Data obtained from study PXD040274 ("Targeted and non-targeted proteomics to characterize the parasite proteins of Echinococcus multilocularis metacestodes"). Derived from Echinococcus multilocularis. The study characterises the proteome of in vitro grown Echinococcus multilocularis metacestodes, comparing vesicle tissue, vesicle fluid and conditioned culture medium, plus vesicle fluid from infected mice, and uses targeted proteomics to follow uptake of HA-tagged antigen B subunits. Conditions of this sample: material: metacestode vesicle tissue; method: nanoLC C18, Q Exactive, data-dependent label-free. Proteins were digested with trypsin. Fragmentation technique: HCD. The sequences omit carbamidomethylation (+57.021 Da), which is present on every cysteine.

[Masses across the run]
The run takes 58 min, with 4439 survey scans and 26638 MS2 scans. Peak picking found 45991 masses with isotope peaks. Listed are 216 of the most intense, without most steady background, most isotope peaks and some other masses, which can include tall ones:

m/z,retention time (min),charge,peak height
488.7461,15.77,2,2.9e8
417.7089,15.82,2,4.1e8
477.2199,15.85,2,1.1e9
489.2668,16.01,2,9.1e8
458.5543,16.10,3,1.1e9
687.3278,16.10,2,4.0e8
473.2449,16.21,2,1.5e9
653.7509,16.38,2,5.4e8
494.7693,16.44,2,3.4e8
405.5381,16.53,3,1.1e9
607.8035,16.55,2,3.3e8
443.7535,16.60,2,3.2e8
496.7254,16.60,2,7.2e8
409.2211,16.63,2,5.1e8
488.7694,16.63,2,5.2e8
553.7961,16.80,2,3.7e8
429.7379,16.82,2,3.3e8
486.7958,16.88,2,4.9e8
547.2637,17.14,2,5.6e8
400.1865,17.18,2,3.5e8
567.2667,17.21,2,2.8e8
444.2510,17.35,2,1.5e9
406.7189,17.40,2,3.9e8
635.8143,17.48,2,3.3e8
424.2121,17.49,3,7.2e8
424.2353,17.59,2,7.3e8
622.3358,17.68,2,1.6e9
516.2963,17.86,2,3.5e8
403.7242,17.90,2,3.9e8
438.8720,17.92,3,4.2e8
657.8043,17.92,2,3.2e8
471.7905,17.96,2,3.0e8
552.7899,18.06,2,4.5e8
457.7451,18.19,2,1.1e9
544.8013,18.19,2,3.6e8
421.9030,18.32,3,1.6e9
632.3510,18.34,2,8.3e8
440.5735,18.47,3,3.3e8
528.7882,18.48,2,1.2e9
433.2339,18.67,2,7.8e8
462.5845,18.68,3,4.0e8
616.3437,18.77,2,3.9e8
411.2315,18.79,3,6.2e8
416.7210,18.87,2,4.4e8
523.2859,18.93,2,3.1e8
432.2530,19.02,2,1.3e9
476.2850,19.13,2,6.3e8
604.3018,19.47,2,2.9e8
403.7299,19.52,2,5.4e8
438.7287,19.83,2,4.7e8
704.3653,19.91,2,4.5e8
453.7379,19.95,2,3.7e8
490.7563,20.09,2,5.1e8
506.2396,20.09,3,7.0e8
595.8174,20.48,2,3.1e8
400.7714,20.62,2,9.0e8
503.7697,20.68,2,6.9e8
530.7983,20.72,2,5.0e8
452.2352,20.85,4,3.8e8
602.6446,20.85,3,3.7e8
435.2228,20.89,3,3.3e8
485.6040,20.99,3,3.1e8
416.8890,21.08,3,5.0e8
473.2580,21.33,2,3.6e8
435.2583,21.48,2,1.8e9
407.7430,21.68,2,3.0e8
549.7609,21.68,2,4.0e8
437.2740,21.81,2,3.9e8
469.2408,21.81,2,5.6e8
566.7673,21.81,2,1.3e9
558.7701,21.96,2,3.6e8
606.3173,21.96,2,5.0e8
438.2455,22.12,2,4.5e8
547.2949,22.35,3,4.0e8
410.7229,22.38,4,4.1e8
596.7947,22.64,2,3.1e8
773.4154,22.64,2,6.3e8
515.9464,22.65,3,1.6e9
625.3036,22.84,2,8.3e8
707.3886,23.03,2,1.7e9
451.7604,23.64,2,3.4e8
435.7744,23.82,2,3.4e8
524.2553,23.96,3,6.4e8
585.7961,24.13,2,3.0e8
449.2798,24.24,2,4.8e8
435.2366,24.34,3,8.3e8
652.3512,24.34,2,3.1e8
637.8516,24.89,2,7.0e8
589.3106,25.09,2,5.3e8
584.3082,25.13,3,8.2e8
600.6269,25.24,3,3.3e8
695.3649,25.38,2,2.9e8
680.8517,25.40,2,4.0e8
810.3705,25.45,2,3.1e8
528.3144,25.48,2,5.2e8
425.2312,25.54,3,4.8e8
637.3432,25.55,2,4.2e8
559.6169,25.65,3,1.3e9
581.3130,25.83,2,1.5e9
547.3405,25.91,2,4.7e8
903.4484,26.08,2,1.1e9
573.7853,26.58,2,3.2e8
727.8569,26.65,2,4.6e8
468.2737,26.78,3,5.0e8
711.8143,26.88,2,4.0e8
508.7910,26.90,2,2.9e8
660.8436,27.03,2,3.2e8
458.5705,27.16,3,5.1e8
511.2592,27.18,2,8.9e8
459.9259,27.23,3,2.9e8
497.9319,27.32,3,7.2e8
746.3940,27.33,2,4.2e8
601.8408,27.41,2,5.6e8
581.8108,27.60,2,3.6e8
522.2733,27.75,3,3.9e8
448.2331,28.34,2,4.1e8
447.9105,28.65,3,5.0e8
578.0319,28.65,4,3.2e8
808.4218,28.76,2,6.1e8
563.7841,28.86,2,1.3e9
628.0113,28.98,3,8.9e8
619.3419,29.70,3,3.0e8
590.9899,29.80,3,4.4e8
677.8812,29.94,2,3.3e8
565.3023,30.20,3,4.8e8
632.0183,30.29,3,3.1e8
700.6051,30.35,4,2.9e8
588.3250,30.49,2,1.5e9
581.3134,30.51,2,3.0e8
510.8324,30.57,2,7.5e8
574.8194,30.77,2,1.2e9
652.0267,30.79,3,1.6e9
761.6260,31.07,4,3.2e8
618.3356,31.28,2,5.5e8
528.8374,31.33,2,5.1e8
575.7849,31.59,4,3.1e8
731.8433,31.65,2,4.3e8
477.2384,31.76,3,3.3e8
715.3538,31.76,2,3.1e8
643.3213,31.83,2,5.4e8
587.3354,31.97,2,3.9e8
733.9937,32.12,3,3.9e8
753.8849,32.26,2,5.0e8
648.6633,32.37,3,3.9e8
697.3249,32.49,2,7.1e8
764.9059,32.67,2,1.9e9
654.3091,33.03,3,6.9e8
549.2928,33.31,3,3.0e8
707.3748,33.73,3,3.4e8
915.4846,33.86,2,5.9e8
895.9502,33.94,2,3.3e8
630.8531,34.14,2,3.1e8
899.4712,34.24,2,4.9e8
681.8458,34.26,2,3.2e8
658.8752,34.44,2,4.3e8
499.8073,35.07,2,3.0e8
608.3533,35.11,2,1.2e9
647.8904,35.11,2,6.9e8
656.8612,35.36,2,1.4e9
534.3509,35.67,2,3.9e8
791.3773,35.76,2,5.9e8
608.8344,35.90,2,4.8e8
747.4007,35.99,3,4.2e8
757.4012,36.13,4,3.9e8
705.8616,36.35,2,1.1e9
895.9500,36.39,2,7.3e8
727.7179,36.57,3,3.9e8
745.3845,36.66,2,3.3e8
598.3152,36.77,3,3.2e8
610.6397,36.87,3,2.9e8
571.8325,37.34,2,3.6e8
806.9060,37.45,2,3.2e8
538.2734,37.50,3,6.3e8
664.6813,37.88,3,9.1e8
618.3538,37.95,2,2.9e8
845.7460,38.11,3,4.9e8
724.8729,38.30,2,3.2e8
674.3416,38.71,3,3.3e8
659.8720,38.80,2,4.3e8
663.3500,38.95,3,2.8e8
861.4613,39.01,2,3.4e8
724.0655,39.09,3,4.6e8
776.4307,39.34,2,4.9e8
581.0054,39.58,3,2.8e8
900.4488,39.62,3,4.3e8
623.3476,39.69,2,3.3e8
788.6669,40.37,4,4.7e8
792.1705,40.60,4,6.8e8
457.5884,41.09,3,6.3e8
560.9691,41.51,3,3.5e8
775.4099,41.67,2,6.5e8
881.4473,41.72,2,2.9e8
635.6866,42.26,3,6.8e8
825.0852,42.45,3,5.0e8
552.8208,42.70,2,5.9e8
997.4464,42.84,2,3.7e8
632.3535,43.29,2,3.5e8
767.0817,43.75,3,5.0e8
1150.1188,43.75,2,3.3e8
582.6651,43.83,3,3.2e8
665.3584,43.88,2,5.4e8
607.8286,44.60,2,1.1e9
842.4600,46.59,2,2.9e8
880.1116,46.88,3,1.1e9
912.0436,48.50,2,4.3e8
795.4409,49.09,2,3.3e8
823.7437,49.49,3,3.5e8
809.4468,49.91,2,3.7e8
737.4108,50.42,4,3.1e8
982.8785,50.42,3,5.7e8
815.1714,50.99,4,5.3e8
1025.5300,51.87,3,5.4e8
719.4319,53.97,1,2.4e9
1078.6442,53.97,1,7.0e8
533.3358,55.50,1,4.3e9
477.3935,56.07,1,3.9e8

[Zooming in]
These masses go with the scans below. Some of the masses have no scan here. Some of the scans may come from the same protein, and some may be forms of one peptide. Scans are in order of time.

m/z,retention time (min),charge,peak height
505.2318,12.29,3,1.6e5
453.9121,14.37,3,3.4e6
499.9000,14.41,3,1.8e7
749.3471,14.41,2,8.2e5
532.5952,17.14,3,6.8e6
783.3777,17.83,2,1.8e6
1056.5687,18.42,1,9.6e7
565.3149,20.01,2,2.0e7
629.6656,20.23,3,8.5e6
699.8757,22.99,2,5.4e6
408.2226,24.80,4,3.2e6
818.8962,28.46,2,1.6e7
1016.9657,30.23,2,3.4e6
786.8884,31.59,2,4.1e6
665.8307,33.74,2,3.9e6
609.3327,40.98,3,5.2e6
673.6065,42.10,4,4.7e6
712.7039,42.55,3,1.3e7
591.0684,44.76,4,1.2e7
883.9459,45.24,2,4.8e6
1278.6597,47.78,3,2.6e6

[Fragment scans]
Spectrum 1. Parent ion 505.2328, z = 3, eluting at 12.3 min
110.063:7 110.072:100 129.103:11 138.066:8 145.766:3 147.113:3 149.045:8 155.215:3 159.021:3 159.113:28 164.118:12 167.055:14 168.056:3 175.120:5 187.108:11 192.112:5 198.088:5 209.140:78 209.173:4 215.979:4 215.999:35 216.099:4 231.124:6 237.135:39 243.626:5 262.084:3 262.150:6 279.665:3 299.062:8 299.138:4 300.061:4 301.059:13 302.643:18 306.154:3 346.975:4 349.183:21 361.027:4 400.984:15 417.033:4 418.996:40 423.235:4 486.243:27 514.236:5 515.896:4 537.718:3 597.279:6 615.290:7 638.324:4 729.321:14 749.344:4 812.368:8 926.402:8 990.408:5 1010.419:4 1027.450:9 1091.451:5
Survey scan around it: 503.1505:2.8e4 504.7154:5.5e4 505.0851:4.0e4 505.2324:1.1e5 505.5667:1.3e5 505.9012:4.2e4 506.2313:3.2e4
Proposed peptide: HVSVTNM[Oxidation]NEHSSR
ID confidence: near certain
Peak labels:
immonium H 110.072
int(VS-CO) 159.113
y1 175.120
int(VS) 187.108
int(TN-H2O) 198.088
a2 209.140
int(TN) 216.099
b2 237.135
y4++ 243.626
int(NM[Oxidation]) 262.084
y2 262.150
y5-H2O++ 299.138
b3-H2O 306.154
y3 349.183
b4 423.235
y4 486.243
y9-NH3++ 537.718
y5-H2O 597.279
y5 615.290
b6 638.324
y6 729.321
y7-CH4SO 812.368
y8 990.408
b9-H2O 1010.419
y9-CH4SO 1027.450
y9 1091.451

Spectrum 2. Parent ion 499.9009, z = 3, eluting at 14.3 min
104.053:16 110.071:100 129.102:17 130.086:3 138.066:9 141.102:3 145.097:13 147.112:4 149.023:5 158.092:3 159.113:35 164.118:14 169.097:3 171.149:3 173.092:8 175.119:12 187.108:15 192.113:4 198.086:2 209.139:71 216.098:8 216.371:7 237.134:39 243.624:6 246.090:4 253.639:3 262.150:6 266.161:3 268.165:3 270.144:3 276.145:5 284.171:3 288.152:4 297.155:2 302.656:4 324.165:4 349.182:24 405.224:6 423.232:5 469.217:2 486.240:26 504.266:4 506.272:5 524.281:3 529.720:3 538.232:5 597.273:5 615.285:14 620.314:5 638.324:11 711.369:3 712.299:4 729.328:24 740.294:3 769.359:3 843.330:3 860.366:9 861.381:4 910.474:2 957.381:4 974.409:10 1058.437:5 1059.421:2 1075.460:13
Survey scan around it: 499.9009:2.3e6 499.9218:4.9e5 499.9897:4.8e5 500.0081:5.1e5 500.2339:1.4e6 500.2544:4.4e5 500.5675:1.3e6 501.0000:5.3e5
Against scan 1, this peptide measures about 16.00 Da lighter. Shared peaks include scan 1's b6, y1, y2, y3, y4, y4++, y5 and y6. Moved by the same mass: scan 1's y8 to 974.409, y9 to 1075.460.
Proposed peptide: HVSVTNMNEHSSR
ID confidence: near certain
Peak labels:
immonium M 104.053
immonium H 110.071
y1-NH3 158.092
int(VS-CO) 159.113
int(VS-H2O) 169.097
y1 175.119
int(VS) 187.108
int(TN-H2O) 198.086
a2 209.139
int(TN) 216.098
b2 237.134
y4++ 243.624
int(NM) 246.090
b5-H2O++ 253.639
y2 262.150
int(SVT-H2O) 270.144
int(SVT) 288.152
b3 324.165
y3 349.182
b4-H2O 405.224
b4 423.232
y4-NH3 469.217
y4 486.240
b5-H2O 506.272
b5 524.281
y9-NH3++ 529.720
y9++ 538.232
y5-H2O 597.273
y5 615.285
b6-H2O 620.314
b6 638.324
y6-NH3 712.299
y6 729.328
b7 769.359
y7 860.366
y8-NH3 957.381
y8 974.409
y9-NH3 1058.437
y9 1075.460

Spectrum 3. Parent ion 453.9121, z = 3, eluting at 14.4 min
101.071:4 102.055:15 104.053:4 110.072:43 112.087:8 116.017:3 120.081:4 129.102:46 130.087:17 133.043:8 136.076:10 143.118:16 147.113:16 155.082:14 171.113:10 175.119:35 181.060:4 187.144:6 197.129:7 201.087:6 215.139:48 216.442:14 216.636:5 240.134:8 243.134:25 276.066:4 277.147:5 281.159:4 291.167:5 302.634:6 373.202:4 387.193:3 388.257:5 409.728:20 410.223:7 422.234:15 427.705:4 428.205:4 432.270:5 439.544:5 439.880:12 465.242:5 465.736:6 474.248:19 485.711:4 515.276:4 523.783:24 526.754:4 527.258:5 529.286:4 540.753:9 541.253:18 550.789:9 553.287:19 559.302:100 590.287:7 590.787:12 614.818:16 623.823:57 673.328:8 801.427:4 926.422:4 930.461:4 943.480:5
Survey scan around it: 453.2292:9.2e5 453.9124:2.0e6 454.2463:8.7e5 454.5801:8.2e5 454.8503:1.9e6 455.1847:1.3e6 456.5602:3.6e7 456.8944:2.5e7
Proposed peptide: LEAVEKEETRR
ID confidence: near certain
Peak labels:
immonium E 102.055
immonium R-NH3 112.087
int(AV-CO) 143.118
int(AV) 171.113
y1 175.119
int(EA) 201.087
a2 215.139
y3++ 216.636
b2 243.134
y4++ 281.159
y9+++ 373.202
y6++ 409.728
y3 432.270
y7-H2O++ 465.242
y7-NH3++ 465.736
y7++ 474.248
y8-NH3++ 515.276
y8++ 523.783
y9-NH3++ 550.789
y9++ 559.302
y10-H2O++ 614.818
y10++ 623.823
y5-NH3 673.328
y6-NH3 801.427
y7-NH3 930.461

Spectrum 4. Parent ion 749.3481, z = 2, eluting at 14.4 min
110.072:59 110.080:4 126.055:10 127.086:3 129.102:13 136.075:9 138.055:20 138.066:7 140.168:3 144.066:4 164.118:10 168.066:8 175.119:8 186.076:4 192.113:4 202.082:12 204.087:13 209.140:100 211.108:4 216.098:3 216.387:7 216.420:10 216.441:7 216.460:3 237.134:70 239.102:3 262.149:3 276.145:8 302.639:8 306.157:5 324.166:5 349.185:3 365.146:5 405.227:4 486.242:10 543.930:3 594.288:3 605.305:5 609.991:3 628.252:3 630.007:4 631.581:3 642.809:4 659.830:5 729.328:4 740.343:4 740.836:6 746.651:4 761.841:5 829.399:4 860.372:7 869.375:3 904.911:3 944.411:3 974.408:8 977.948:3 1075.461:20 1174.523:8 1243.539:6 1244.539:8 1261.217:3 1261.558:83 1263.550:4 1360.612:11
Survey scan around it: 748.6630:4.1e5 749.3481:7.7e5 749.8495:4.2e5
The same neutral mass as scan 2, in a different charge state and at about the same time. Shared peaks include that scan's y1, y2, y3, y4, y6, y7, y8 and y9.
Proposed peptide: HVSVTNMNEHSSR
ID confidence: near certain
Peak labels:
immonium H 110.072
y1 175.119
a2 209.140
int(TN) 216.098
b2 237.134
y2 262.149
b3-H2O 306.157
b3 324.166
y3 349.185
b4-H2O 405.227
y4 486.242
y6 729.328
p-H2O++ 740.343
p-NH3++ 740.836
y7 860.372
y8 974.408
y9 1075.461
y10 1174.523
y11-H2O 1243.539
y11-NH3 1244.539
y11 1261.558
y12 1360.612

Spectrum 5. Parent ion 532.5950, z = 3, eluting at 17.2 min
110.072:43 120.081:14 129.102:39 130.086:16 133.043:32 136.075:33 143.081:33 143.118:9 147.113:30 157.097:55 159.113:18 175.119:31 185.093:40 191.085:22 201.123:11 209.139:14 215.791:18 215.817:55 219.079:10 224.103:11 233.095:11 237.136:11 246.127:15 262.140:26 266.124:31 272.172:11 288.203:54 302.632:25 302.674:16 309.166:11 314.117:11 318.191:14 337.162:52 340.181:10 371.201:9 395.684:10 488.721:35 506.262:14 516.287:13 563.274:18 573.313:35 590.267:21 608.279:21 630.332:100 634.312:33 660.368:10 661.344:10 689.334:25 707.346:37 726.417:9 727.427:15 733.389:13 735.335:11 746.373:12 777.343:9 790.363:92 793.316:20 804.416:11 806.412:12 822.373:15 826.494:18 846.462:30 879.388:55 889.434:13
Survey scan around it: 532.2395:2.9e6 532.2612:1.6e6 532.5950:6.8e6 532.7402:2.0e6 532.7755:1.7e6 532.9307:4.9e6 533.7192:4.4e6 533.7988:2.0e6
Proposed peptide: AGHAPSSVVCGGGANVR
ID confidence: near certain
Peak labels:
immonium H 110.072
immonium C(cam) 133.043
y1 175.119
b3 266.124
a4 309.166
b4 337.162
y3-NH3 371.201
y8++ 395.684
y5 516.287
y6 573.313
b7-H2O 590.267
b7 608.279
y7 630.332
b8-H2O 689.334
b8 707.346
y8 790.363
b9 806.412
y9 889.434

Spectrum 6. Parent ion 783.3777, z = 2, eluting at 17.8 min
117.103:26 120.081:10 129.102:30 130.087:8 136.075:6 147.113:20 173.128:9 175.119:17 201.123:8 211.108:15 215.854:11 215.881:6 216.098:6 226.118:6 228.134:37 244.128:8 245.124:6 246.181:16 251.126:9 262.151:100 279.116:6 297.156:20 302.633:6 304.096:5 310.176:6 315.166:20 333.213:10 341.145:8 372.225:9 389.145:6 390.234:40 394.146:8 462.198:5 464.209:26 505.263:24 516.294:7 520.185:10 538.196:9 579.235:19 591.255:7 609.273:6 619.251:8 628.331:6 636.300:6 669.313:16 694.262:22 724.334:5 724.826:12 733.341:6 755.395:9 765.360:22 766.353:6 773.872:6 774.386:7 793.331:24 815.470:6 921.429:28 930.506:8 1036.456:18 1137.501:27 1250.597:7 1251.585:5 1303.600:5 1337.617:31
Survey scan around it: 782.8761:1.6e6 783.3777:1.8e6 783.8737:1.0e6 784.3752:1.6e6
Proposed peptide: VQSLTDKVDDSDSR via the M+1 peak
ID confidence: near certain
Peak labels:
int(SL-CO) 173.128
y1 175.119
int(SL) 201.123
b2-NH3 211.108
int(QS) 216.098
b2 228.134
int(DK) 244.128
y2-NH3 245.124
y2 262.151
b3-H2O 297.156
b3 315.166
y4 464.209
y5 579.235
y12++ 669.313
y6 694.262
y13-H2O++ 724.334
y13-NH3++ 724.826
y13++ 733.341
b7-NH3 755.395
p-H2O++ 773.872
y7 793.331
y8 921.429
y9 1036.456
y10 1137.501
b12 1303.600
y12 1337.617

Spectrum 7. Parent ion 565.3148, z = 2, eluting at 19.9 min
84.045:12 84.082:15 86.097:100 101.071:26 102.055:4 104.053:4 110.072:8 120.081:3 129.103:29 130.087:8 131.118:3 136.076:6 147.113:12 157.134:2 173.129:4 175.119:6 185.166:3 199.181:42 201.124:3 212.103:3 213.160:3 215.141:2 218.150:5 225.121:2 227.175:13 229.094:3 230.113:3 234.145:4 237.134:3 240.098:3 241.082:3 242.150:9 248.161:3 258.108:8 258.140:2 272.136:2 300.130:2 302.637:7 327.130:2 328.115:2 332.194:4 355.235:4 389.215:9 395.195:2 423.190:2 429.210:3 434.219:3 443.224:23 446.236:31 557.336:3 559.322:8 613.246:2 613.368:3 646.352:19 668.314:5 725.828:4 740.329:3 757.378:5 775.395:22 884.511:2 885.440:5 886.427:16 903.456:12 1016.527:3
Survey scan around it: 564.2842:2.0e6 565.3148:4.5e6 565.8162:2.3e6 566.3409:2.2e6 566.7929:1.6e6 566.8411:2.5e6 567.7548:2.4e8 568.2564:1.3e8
Proposed peptide: ILQESLGGNAK
ID confidence: near certain
Peak labels:
immonium E-H2O 84.045
immonium K-NH3 84.082
immonium L/I 86.097
immonium Q 101.071
immonium E 102.055
y1-H2O 129.103
y1-NH3 130.087
y1 147.113
a2 199.181
y2-NH3 201.124
y2 218.150
b2 227.175
int(GGN) 229.094
int(QE-CO) 230.113
int(QE-H2O) 240.098
int(LQ) 242.150
int(QE) 258.108
int(GGNA) 300.130
y3 332.194
b3 355.235
y4 389.215
y5-NH3 429.210
y9-H2O++ 443.224
y5 446.236
y6 559.322
y7 646.352
y8-H2O 757.378
y8 775.395
y9-H2O 885.440
y9-NH3 886.427
y9 903.456

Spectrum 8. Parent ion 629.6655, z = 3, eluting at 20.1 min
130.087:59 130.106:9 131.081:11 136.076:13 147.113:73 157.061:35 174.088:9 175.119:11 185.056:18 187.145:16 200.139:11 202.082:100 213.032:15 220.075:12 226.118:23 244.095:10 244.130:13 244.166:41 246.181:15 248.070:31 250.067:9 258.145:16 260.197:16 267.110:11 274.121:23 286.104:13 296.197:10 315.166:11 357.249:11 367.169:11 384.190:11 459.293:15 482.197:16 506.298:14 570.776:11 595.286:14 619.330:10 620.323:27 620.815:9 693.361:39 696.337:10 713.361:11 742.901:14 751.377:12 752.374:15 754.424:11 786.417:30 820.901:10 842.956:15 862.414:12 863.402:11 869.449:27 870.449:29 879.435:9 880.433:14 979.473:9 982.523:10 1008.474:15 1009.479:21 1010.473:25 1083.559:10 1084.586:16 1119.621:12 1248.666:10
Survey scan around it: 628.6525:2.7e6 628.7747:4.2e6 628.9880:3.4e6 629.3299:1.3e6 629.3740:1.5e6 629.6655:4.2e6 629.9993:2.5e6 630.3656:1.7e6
Proposed peptide: SNLSVHEDKDRVPYVK via the M+1 peak
ID confidence: near certain
Peak labels:
y1-NH3 130.087
immonium Y 136.076
y1 147.113
a2 174.088
b2-NH3 185.056
b2 202.082
int(DK) 244.130
y2 246.181
int(HE) 267.110
b3 315.166
b7++ 384.190
y4 506.298
b6-H2O 620.323
y11++ 693.361
y12++ 742.901
y13++ 786.417
b14++ 820.901
y14++ 842.956
b15++ 870.449
b9 1010.473
y9 1119.621
y10 1248.666

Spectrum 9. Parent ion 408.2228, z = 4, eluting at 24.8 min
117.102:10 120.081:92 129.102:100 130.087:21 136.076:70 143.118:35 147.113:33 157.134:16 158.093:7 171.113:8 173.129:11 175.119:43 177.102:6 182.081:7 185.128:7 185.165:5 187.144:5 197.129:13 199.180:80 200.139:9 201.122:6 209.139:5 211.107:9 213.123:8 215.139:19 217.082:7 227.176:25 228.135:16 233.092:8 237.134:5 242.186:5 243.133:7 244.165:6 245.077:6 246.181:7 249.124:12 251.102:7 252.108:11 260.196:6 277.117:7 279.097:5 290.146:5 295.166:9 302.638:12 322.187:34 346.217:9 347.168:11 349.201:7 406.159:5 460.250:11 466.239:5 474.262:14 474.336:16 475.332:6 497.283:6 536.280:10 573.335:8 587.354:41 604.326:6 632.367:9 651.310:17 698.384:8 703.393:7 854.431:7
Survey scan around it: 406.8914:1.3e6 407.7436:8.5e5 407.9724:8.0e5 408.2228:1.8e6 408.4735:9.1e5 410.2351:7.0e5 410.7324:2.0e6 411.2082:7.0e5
Proposed peptide: KFEELKDELNHVK via the M+1 peak
ID confidence: toss-up
Peak labels:
immonium F 120.081
y1-H2O 129.102
y1-NH3 130.087
y1 147.113
y2 246.181
y4 497.283
y10-NH3++ 604.326
y7 854.431

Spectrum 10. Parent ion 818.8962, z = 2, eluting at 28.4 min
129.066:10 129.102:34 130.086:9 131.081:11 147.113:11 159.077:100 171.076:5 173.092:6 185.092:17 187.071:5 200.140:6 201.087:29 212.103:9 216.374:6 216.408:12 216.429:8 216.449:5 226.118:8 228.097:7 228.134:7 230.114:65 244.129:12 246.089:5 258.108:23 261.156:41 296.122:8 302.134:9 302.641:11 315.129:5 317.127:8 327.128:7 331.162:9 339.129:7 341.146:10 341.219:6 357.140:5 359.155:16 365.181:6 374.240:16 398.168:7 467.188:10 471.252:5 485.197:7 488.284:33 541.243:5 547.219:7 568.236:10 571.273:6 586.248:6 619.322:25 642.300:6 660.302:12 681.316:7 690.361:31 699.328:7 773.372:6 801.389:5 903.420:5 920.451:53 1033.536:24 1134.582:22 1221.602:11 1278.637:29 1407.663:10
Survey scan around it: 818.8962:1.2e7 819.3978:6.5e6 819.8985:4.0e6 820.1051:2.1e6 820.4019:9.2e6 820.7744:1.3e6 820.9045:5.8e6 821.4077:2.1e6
Proposed peptide: TGAEGSTLTEAMNINK
ID confidence: near certain
Peak labels:
int(GA) 129.066
y1-H2O 129.102
y1-NH3 130.086
a2 131.081
y1 147.113
b2 159.077
int(AE-CO) 173.092
int(EG) 187.071
int(NI-CO) 200.140
int(AE) 201.087
b3-H2O 212.103
int(NI) 228.134
b3 230.114
y2-NH3 244.129
int(MN) 246.089
int(GAE) 258.108
y2 261.156
int(TEA) 302.134
int(GAEG) 315.129
int(AMN) 317.127
a4 331.162
b4-H2O 341.146
b4 359.155
y3 374.240
b5-H2O 398.168
y4-NH3 471.252
b6-H2O 485.197
y4 488.284
b7-H2O 586.248
y5 619.322
y6 690.361
b8-H2O 699.328
y7-H2O 801.389
y8-NH3 903.420
y8 920.451
y9 1033.536
y10 1134.582
y12 1278.637

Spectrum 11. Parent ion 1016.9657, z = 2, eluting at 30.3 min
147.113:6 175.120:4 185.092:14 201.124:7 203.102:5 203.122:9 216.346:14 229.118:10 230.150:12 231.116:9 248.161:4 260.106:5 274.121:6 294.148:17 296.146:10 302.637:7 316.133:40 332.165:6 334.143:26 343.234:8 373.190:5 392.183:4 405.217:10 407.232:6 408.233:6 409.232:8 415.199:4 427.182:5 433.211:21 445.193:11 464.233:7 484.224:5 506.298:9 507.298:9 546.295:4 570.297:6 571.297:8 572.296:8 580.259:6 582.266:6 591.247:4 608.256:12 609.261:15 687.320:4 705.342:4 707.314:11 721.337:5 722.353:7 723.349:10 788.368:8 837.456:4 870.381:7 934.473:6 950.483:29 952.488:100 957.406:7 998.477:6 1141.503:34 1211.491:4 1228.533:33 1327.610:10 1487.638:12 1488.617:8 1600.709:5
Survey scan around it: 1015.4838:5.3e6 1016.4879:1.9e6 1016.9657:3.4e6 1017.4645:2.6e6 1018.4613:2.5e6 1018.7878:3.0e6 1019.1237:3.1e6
Proposed peptide: TTMVICVSPSSYNESETK
ID confidence: near certain
Peak labels:
y1 147.113
b2-H2O 185.092
b2 203.102
y2-H2O 230.150
y2 248.161
b3-H2O 316.133
int(TMV) 332.165
b3 334.143
int(VIC) 373.190
a4 405.217
b4-H2O 415.199
b4 433.211
y4 464.233
b5 546.295
y6 707.314
y7 870.381
y8 957.406
y10 1141.503
y11-NH3 1211.491
y11 1228.533
y12 1327.610
y13 1487.638
y14 1600.709

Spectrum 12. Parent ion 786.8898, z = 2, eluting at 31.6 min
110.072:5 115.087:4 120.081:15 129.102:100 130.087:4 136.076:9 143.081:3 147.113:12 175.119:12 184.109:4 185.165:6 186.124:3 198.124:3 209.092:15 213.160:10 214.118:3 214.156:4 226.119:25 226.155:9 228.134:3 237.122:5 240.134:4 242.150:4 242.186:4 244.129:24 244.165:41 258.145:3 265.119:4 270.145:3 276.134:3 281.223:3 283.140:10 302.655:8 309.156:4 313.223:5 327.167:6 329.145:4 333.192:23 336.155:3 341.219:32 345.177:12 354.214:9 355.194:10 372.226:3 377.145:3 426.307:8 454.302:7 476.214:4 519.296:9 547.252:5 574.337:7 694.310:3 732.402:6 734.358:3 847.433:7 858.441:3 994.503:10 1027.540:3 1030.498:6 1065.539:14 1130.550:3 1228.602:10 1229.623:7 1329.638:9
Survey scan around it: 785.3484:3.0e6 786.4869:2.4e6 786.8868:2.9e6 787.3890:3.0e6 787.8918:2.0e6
Proposed peptide: DKTYAFDNVFQPK
ID confidence: near certain
Peak labels:
immonium F 120.081
y1-H2O 129.102
y1-NH3 130.087
immonium Y 136.076
y1 147.113
b2-H2O 226.119
y2-H2O 226.155
b2 244.129
y2 244.165
b3-H2O 327.167
int(DNV) 329.145
int(TYA) 336.155
b3 345.177
y3-H2O 354.214
y3-NH3 355.194
y3 372.226
int(FDN) 377.145
int(FDNV) 476.214
y4 519.296
y6 732.402
y7 847.433
y8 994.503
y9 1065.539
y10 1228.602
y11 1329.638

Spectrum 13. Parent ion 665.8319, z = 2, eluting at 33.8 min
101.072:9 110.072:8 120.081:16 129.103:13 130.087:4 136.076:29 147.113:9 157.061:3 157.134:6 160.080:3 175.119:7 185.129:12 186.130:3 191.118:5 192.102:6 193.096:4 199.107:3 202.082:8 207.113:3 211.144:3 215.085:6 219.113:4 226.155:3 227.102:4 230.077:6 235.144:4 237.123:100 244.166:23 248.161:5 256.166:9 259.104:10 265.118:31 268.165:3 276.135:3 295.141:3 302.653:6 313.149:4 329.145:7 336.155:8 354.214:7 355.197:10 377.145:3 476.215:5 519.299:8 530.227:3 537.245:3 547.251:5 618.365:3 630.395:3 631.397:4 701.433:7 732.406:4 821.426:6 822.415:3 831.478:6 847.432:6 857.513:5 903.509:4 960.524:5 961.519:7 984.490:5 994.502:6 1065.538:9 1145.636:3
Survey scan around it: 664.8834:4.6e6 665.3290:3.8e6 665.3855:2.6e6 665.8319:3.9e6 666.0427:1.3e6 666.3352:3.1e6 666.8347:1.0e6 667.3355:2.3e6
Proposed peptide: TYAFDNVFQPK via the M+1 peak
ID confidence: near certain
Peak labels:
immonium Q 101.072
immonium F 120.081
y1-H2O 129.103
y1-NH3 130.087
immonium Y 136.076
y1 147.113
int(AF-CO) 191.118
int(DN-CO) 202.082
int(AF) 219.113
y2-H2O 226.155
int(DN) 230.077
a2 237.123
y2 244.166
b2 265.118
int(FQ) 276.135
int(DNV) 329.145
b3 336.155
y3-H2O 354.214
y3-NH3 355.197
int(FDN) 377.145
int(FDNV) 476.215
y4 519.299
y5 618.365
y6 732.406
y7 847.432
y8 994.502
y9 1065.538

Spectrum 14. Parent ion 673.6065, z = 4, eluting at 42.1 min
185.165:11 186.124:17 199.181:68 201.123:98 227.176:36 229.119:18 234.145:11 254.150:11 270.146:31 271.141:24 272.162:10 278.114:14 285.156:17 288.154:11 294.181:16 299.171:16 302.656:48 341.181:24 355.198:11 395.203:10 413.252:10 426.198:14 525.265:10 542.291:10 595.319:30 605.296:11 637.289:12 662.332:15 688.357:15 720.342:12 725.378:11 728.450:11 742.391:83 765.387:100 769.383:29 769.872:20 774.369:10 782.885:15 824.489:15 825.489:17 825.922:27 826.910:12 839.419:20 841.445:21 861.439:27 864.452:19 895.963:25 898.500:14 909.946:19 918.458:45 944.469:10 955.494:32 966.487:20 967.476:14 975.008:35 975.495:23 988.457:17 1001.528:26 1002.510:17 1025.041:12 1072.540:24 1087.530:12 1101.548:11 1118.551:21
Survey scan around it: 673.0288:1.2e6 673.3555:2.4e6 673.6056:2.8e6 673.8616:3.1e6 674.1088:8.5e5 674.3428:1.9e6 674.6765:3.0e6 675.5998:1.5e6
Proposed peptide: SLSALGNVINALVDNHAHVPYRDSK via the M+1 peak
ID confidence: very likely
Peak labels:
b2 201.123
y2 234.145
int(LSA-H2O) 254.150
b3-H2O 270.146
int(GNV) 271.141
int(LSA) 272.162
int(LGN) 285.156
b3 288.154
int(INA) 299.171
b4-H2O 341.181
y11++ 662.332
b8-NH3 725.378
y6 765.387
y13++ 769.383
y14++ 825.922
y15++ 861.439
y7 864.452
y16-NH3++ 909.946
y16++ 918.458
y17-NH3++ 966.487
y17++ 975.008
y8 1001.528
y9 1072.540
y20-NH3++ 1101.548

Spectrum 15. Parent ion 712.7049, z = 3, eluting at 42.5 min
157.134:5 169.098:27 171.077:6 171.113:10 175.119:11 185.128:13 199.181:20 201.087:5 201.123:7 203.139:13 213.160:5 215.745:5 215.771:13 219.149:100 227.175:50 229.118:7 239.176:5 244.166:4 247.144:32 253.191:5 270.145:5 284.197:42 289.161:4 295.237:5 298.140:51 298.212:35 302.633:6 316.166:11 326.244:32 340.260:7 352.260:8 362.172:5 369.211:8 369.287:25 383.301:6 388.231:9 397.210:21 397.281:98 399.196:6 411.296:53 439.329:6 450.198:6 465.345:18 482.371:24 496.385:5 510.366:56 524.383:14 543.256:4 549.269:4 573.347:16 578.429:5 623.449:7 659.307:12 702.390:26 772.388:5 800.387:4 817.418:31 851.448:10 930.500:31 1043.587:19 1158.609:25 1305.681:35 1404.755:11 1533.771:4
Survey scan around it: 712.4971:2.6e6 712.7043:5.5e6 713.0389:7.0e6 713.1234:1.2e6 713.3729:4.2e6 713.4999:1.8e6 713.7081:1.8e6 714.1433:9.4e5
Proposed peptide: FVSTPAEVFDIIDEGKVNR
ID confidence: near certain
Peak labels:
y1 175.119
a2 219.149
b2 247.144
int(TPA) 270.145
y2 289.161
int(PAE) 298.140
b3-H2O 316.166
int(VFD) 362.172
y3 388.231
int(PAEV) 397.210
y5 573.347
int(PAEVFD) 659.307
y6 702.390
y7-NH3 800.387
y7 817.418
y15++ 851.448
y8 930.500
y9 1043.587
y10 1158.609
y11 1305.681
y12 1404.755

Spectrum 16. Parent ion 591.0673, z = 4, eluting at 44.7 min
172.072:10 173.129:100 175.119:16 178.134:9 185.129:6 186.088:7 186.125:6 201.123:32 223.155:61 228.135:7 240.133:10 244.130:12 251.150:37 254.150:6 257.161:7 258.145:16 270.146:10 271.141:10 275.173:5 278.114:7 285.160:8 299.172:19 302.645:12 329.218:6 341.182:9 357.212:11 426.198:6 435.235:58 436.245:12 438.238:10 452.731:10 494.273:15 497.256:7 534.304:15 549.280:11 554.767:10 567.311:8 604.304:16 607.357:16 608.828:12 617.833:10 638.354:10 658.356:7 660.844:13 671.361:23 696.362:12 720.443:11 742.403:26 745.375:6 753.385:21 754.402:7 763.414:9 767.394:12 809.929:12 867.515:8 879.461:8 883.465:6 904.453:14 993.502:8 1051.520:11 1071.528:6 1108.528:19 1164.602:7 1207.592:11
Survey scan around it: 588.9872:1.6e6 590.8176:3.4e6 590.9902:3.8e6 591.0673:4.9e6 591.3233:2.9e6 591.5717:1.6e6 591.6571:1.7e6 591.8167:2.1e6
Proposed peptide: SLSALGNVINALVDNHAHVPYR via the M+1 peak
ID confidence: very likely
Peak labels:
int(GN) 172.072
a2 173.129
y1 175.119
int(AL) 185.129
int(NA) 186.088
b2 201.123
int(IN) 228.135
b3-H2O 270.146
int(GNV) 271.141
int(INA) 299.172
b4-H2O 341.182
y3 435.235
y8++ 497.256
y4 534.304
y9++ 554.767
y10++ 604.304
y11++ 660.844
y5 671.361
y12++ 696.362
b8 742.403
y13++ 753.385
b16++ 809.929
y7 879.461
y8 993.502
y9 1108.528
y10 1207.592

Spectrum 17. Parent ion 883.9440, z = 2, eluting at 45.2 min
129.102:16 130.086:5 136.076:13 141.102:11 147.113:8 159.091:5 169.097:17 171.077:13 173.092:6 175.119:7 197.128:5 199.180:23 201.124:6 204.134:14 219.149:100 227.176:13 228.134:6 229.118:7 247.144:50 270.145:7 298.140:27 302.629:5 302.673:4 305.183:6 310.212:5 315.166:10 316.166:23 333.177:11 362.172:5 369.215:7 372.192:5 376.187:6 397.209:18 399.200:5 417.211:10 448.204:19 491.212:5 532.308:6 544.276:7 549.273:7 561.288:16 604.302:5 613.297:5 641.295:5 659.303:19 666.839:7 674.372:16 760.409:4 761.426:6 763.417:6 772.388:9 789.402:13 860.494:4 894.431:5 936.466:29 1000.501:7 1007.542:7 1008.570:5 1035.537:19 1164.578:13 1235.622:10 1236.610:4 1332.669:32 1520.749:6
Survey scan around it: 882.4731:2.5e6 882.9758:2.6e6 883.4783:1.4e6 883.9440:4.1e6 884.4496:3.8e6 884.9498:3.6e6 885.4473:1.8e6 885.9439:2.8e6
Relative to scan 15, this peptide measures about 369.22 Da lighter. Recurring here: that scan's b2. Shifted by that mass: scan 15's y5 to 204.134 (y2 here), y6 to 333.177 (y3 here), y7 to 448.204 (y4 here), y8 to 561.288 (y5 here), y9 to 674.372 (y6 here).
Proposed peptide: FVSTPAEVFDIIDEGK
ID confidence: near certain
Peak labels:
y1-H2O 129.102
y1-NH3 130.086
int(PA-CO) 141.102
y1 147.113
int(PA) 169.097
int(II-CO) 199.180
int(EV-CO) 201.124
y2 204.134
a2 219.149
int(II) 227.176
int(EV) 229.118
b2 247.144
int(TPA) 270.145
int(PAE) 298.140
y3-H2O 315.166
b3-H2O 316.166
y3 333.177
int(VFD) 362.172
int(EVF) 376.187
int(PAEV) 397.209
b4-H2O 417.211
y4 448.204
int(EVFD) 491.212
int(PAEVF) 544.276
y5 561.288
int(PAEVFD) 659.303
y12++ 666.839
y6 674.372
y7 789.402
y8 936.466
y9 1035.537
y10 1164.578
y11 1235.622
y12 1332.669
y14 1520.749

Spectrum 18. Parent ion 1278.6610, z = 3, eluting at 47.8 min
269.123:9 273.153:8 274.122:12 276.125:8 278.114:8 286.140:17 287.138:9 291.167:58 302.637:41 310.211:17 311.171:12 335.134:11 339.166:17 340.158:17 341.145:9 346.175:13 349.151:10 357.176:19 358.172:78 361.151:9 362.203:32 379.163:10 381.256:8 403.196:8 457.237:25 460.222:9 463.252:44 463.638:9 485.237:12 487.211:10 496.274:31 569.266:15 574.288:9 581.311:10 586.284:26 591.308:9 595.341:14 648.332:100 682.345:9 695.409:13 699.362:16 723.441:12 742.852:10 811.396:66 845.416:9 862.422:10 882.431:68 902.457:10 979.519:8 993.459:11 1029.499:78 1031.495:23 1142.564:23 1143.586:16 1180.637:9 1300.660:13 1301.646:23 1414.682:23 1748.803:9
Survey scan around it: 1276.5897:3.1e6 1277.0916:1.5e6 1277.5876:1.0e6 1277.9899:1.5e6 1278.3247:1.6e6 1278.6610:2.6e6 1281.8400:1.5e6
Proposed peptide: TQQVEIYNTVAKPIVADVLNGYNGTIFAYGQTASGK via the M+3 peak
ID confidence: likely
Runners-up: TQQVEIYNTVAKPIVADVLN[Deamidated]GYNGTIFAYGQTASGK via the M+2 peak [long shot]
Peak labels, taking the likeliest candidate:
y3-H2O 273.153
int(YN) 278.114
int(VAD) 286.140
y3 291.167
int(PIV) 310.211
int(NGY) 335.134
int(QVE-H2O) 339.166
b3-H2O 340.158
b3-NH3 341.145
int(YGQ) 349.151
int(QVE) 357.176
b3 358.172
int(YNT-H2O) 361.151
y4 362.203
int(YNT) 379.163
b4 457.237
y5 463.252
int(QQVE) 485.237
int(PIVAD) 496.274
b5-NH3 569.266
y6-NH3 574.288
b5 586.284
y6 591.308
int(PIVADV) 595.341
y7 648.332
b6-NH3 682.345
b6 699.362
y8 811.396
b7-NH3 845.416
b7 862.422
y9 882.431
y10 1029.499
y11 1142.564
y13 1300.660
y14 1414.682
y17 1748.803

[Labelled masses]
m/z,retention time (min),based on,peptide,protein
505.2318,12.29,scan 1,HVSVTNM[Oxidation]NEHSSR,Kinesin-like protein (A0A068YK45)
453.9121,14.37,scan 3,LEAVEKEETRR,Kinesin-like protein (A0A068YK45)
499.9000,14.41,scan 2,HVSVTNMNEHSSR,Kinesin-like protein (A0A068YK45)
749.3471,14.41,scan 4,HVSVTNMNEHSSR,Kinesin-like protein (A0A068YK45)
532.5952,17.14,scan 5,AGHAPSSVVCGGGANVR,Kinesin-like protein (A0A068YK45)
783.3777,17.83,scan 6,VQSLTDKVDDSDSR via the M+1 peak,Kinesin-like protein (A0A068YK45)
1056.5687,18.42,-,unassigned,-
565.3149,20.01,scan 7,ILQESLGGNAK,Kinesin-like protein (A0A068YK45)
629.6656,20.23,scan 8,SNLSVHEDKDRVPYVK via the M+1 peak,Kinesin-like protein (A0A068YK45)
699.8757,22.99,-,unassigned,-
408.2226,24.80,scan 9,KFEELKDELNHVK via the M+1 peak (only a guess),"Kinesin-like protein (A0A068YK45), if the peptide is right"
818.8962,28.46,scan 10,TGAEGSTLTEAMNINK,Kinesin-like protein (A0A068YK45)
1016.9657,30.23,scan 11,TTMVICVSPSSYNESETK,Kinesin-like protein (A0A068YK45)
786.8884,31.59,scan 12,DKTYAFDNVFQPK,Kinesin-like protein (A0A068YK45)
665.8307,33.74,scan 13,TYAFDNVFQPK via the M+1 peak,Kinesin-like protein (A0A068YK45)
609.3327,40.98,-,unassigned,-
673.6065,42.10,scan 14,SLSALGNVINALVDNHAHVPYRDSK via the M+1 peak,Kinesin-like protein (A0A068YK45)
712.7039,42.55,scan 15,FVSTPAEVFDIIDEGKVNR,Kinesin-like protein (A0A068YK45)
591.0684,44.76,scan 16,SLSALGNVINALVDNHAHVPYR via the M+1 peak,Kinesin-like protein (A0A068YK45)
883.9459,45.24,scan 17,FVSTPAEVFDIIDEGK,Kinesin-like protein (A0A068YK45)
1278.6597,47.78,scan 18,TQQVEIYNTVAKPIVADVLNGYNGTIFAYGQTASGK via the M+3 peak (uncertain),Kinesin-like protein (A0A068YK45)

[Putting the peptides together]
- Scans 1, 2, 3, 4, 5, 6, 7, 8, 10, 11, 12, 13, 14, 15, 16, 17 and 18: 15 peptides of Kinesin-like protein (EmuJ_001025000, A0A068YK45). These scans cover residues 42-90, 150-165, 171-202, 240-280, 284-312, 660-673, 783-793 and 978-994 of its 996 residues. Scan 9 may belong here too.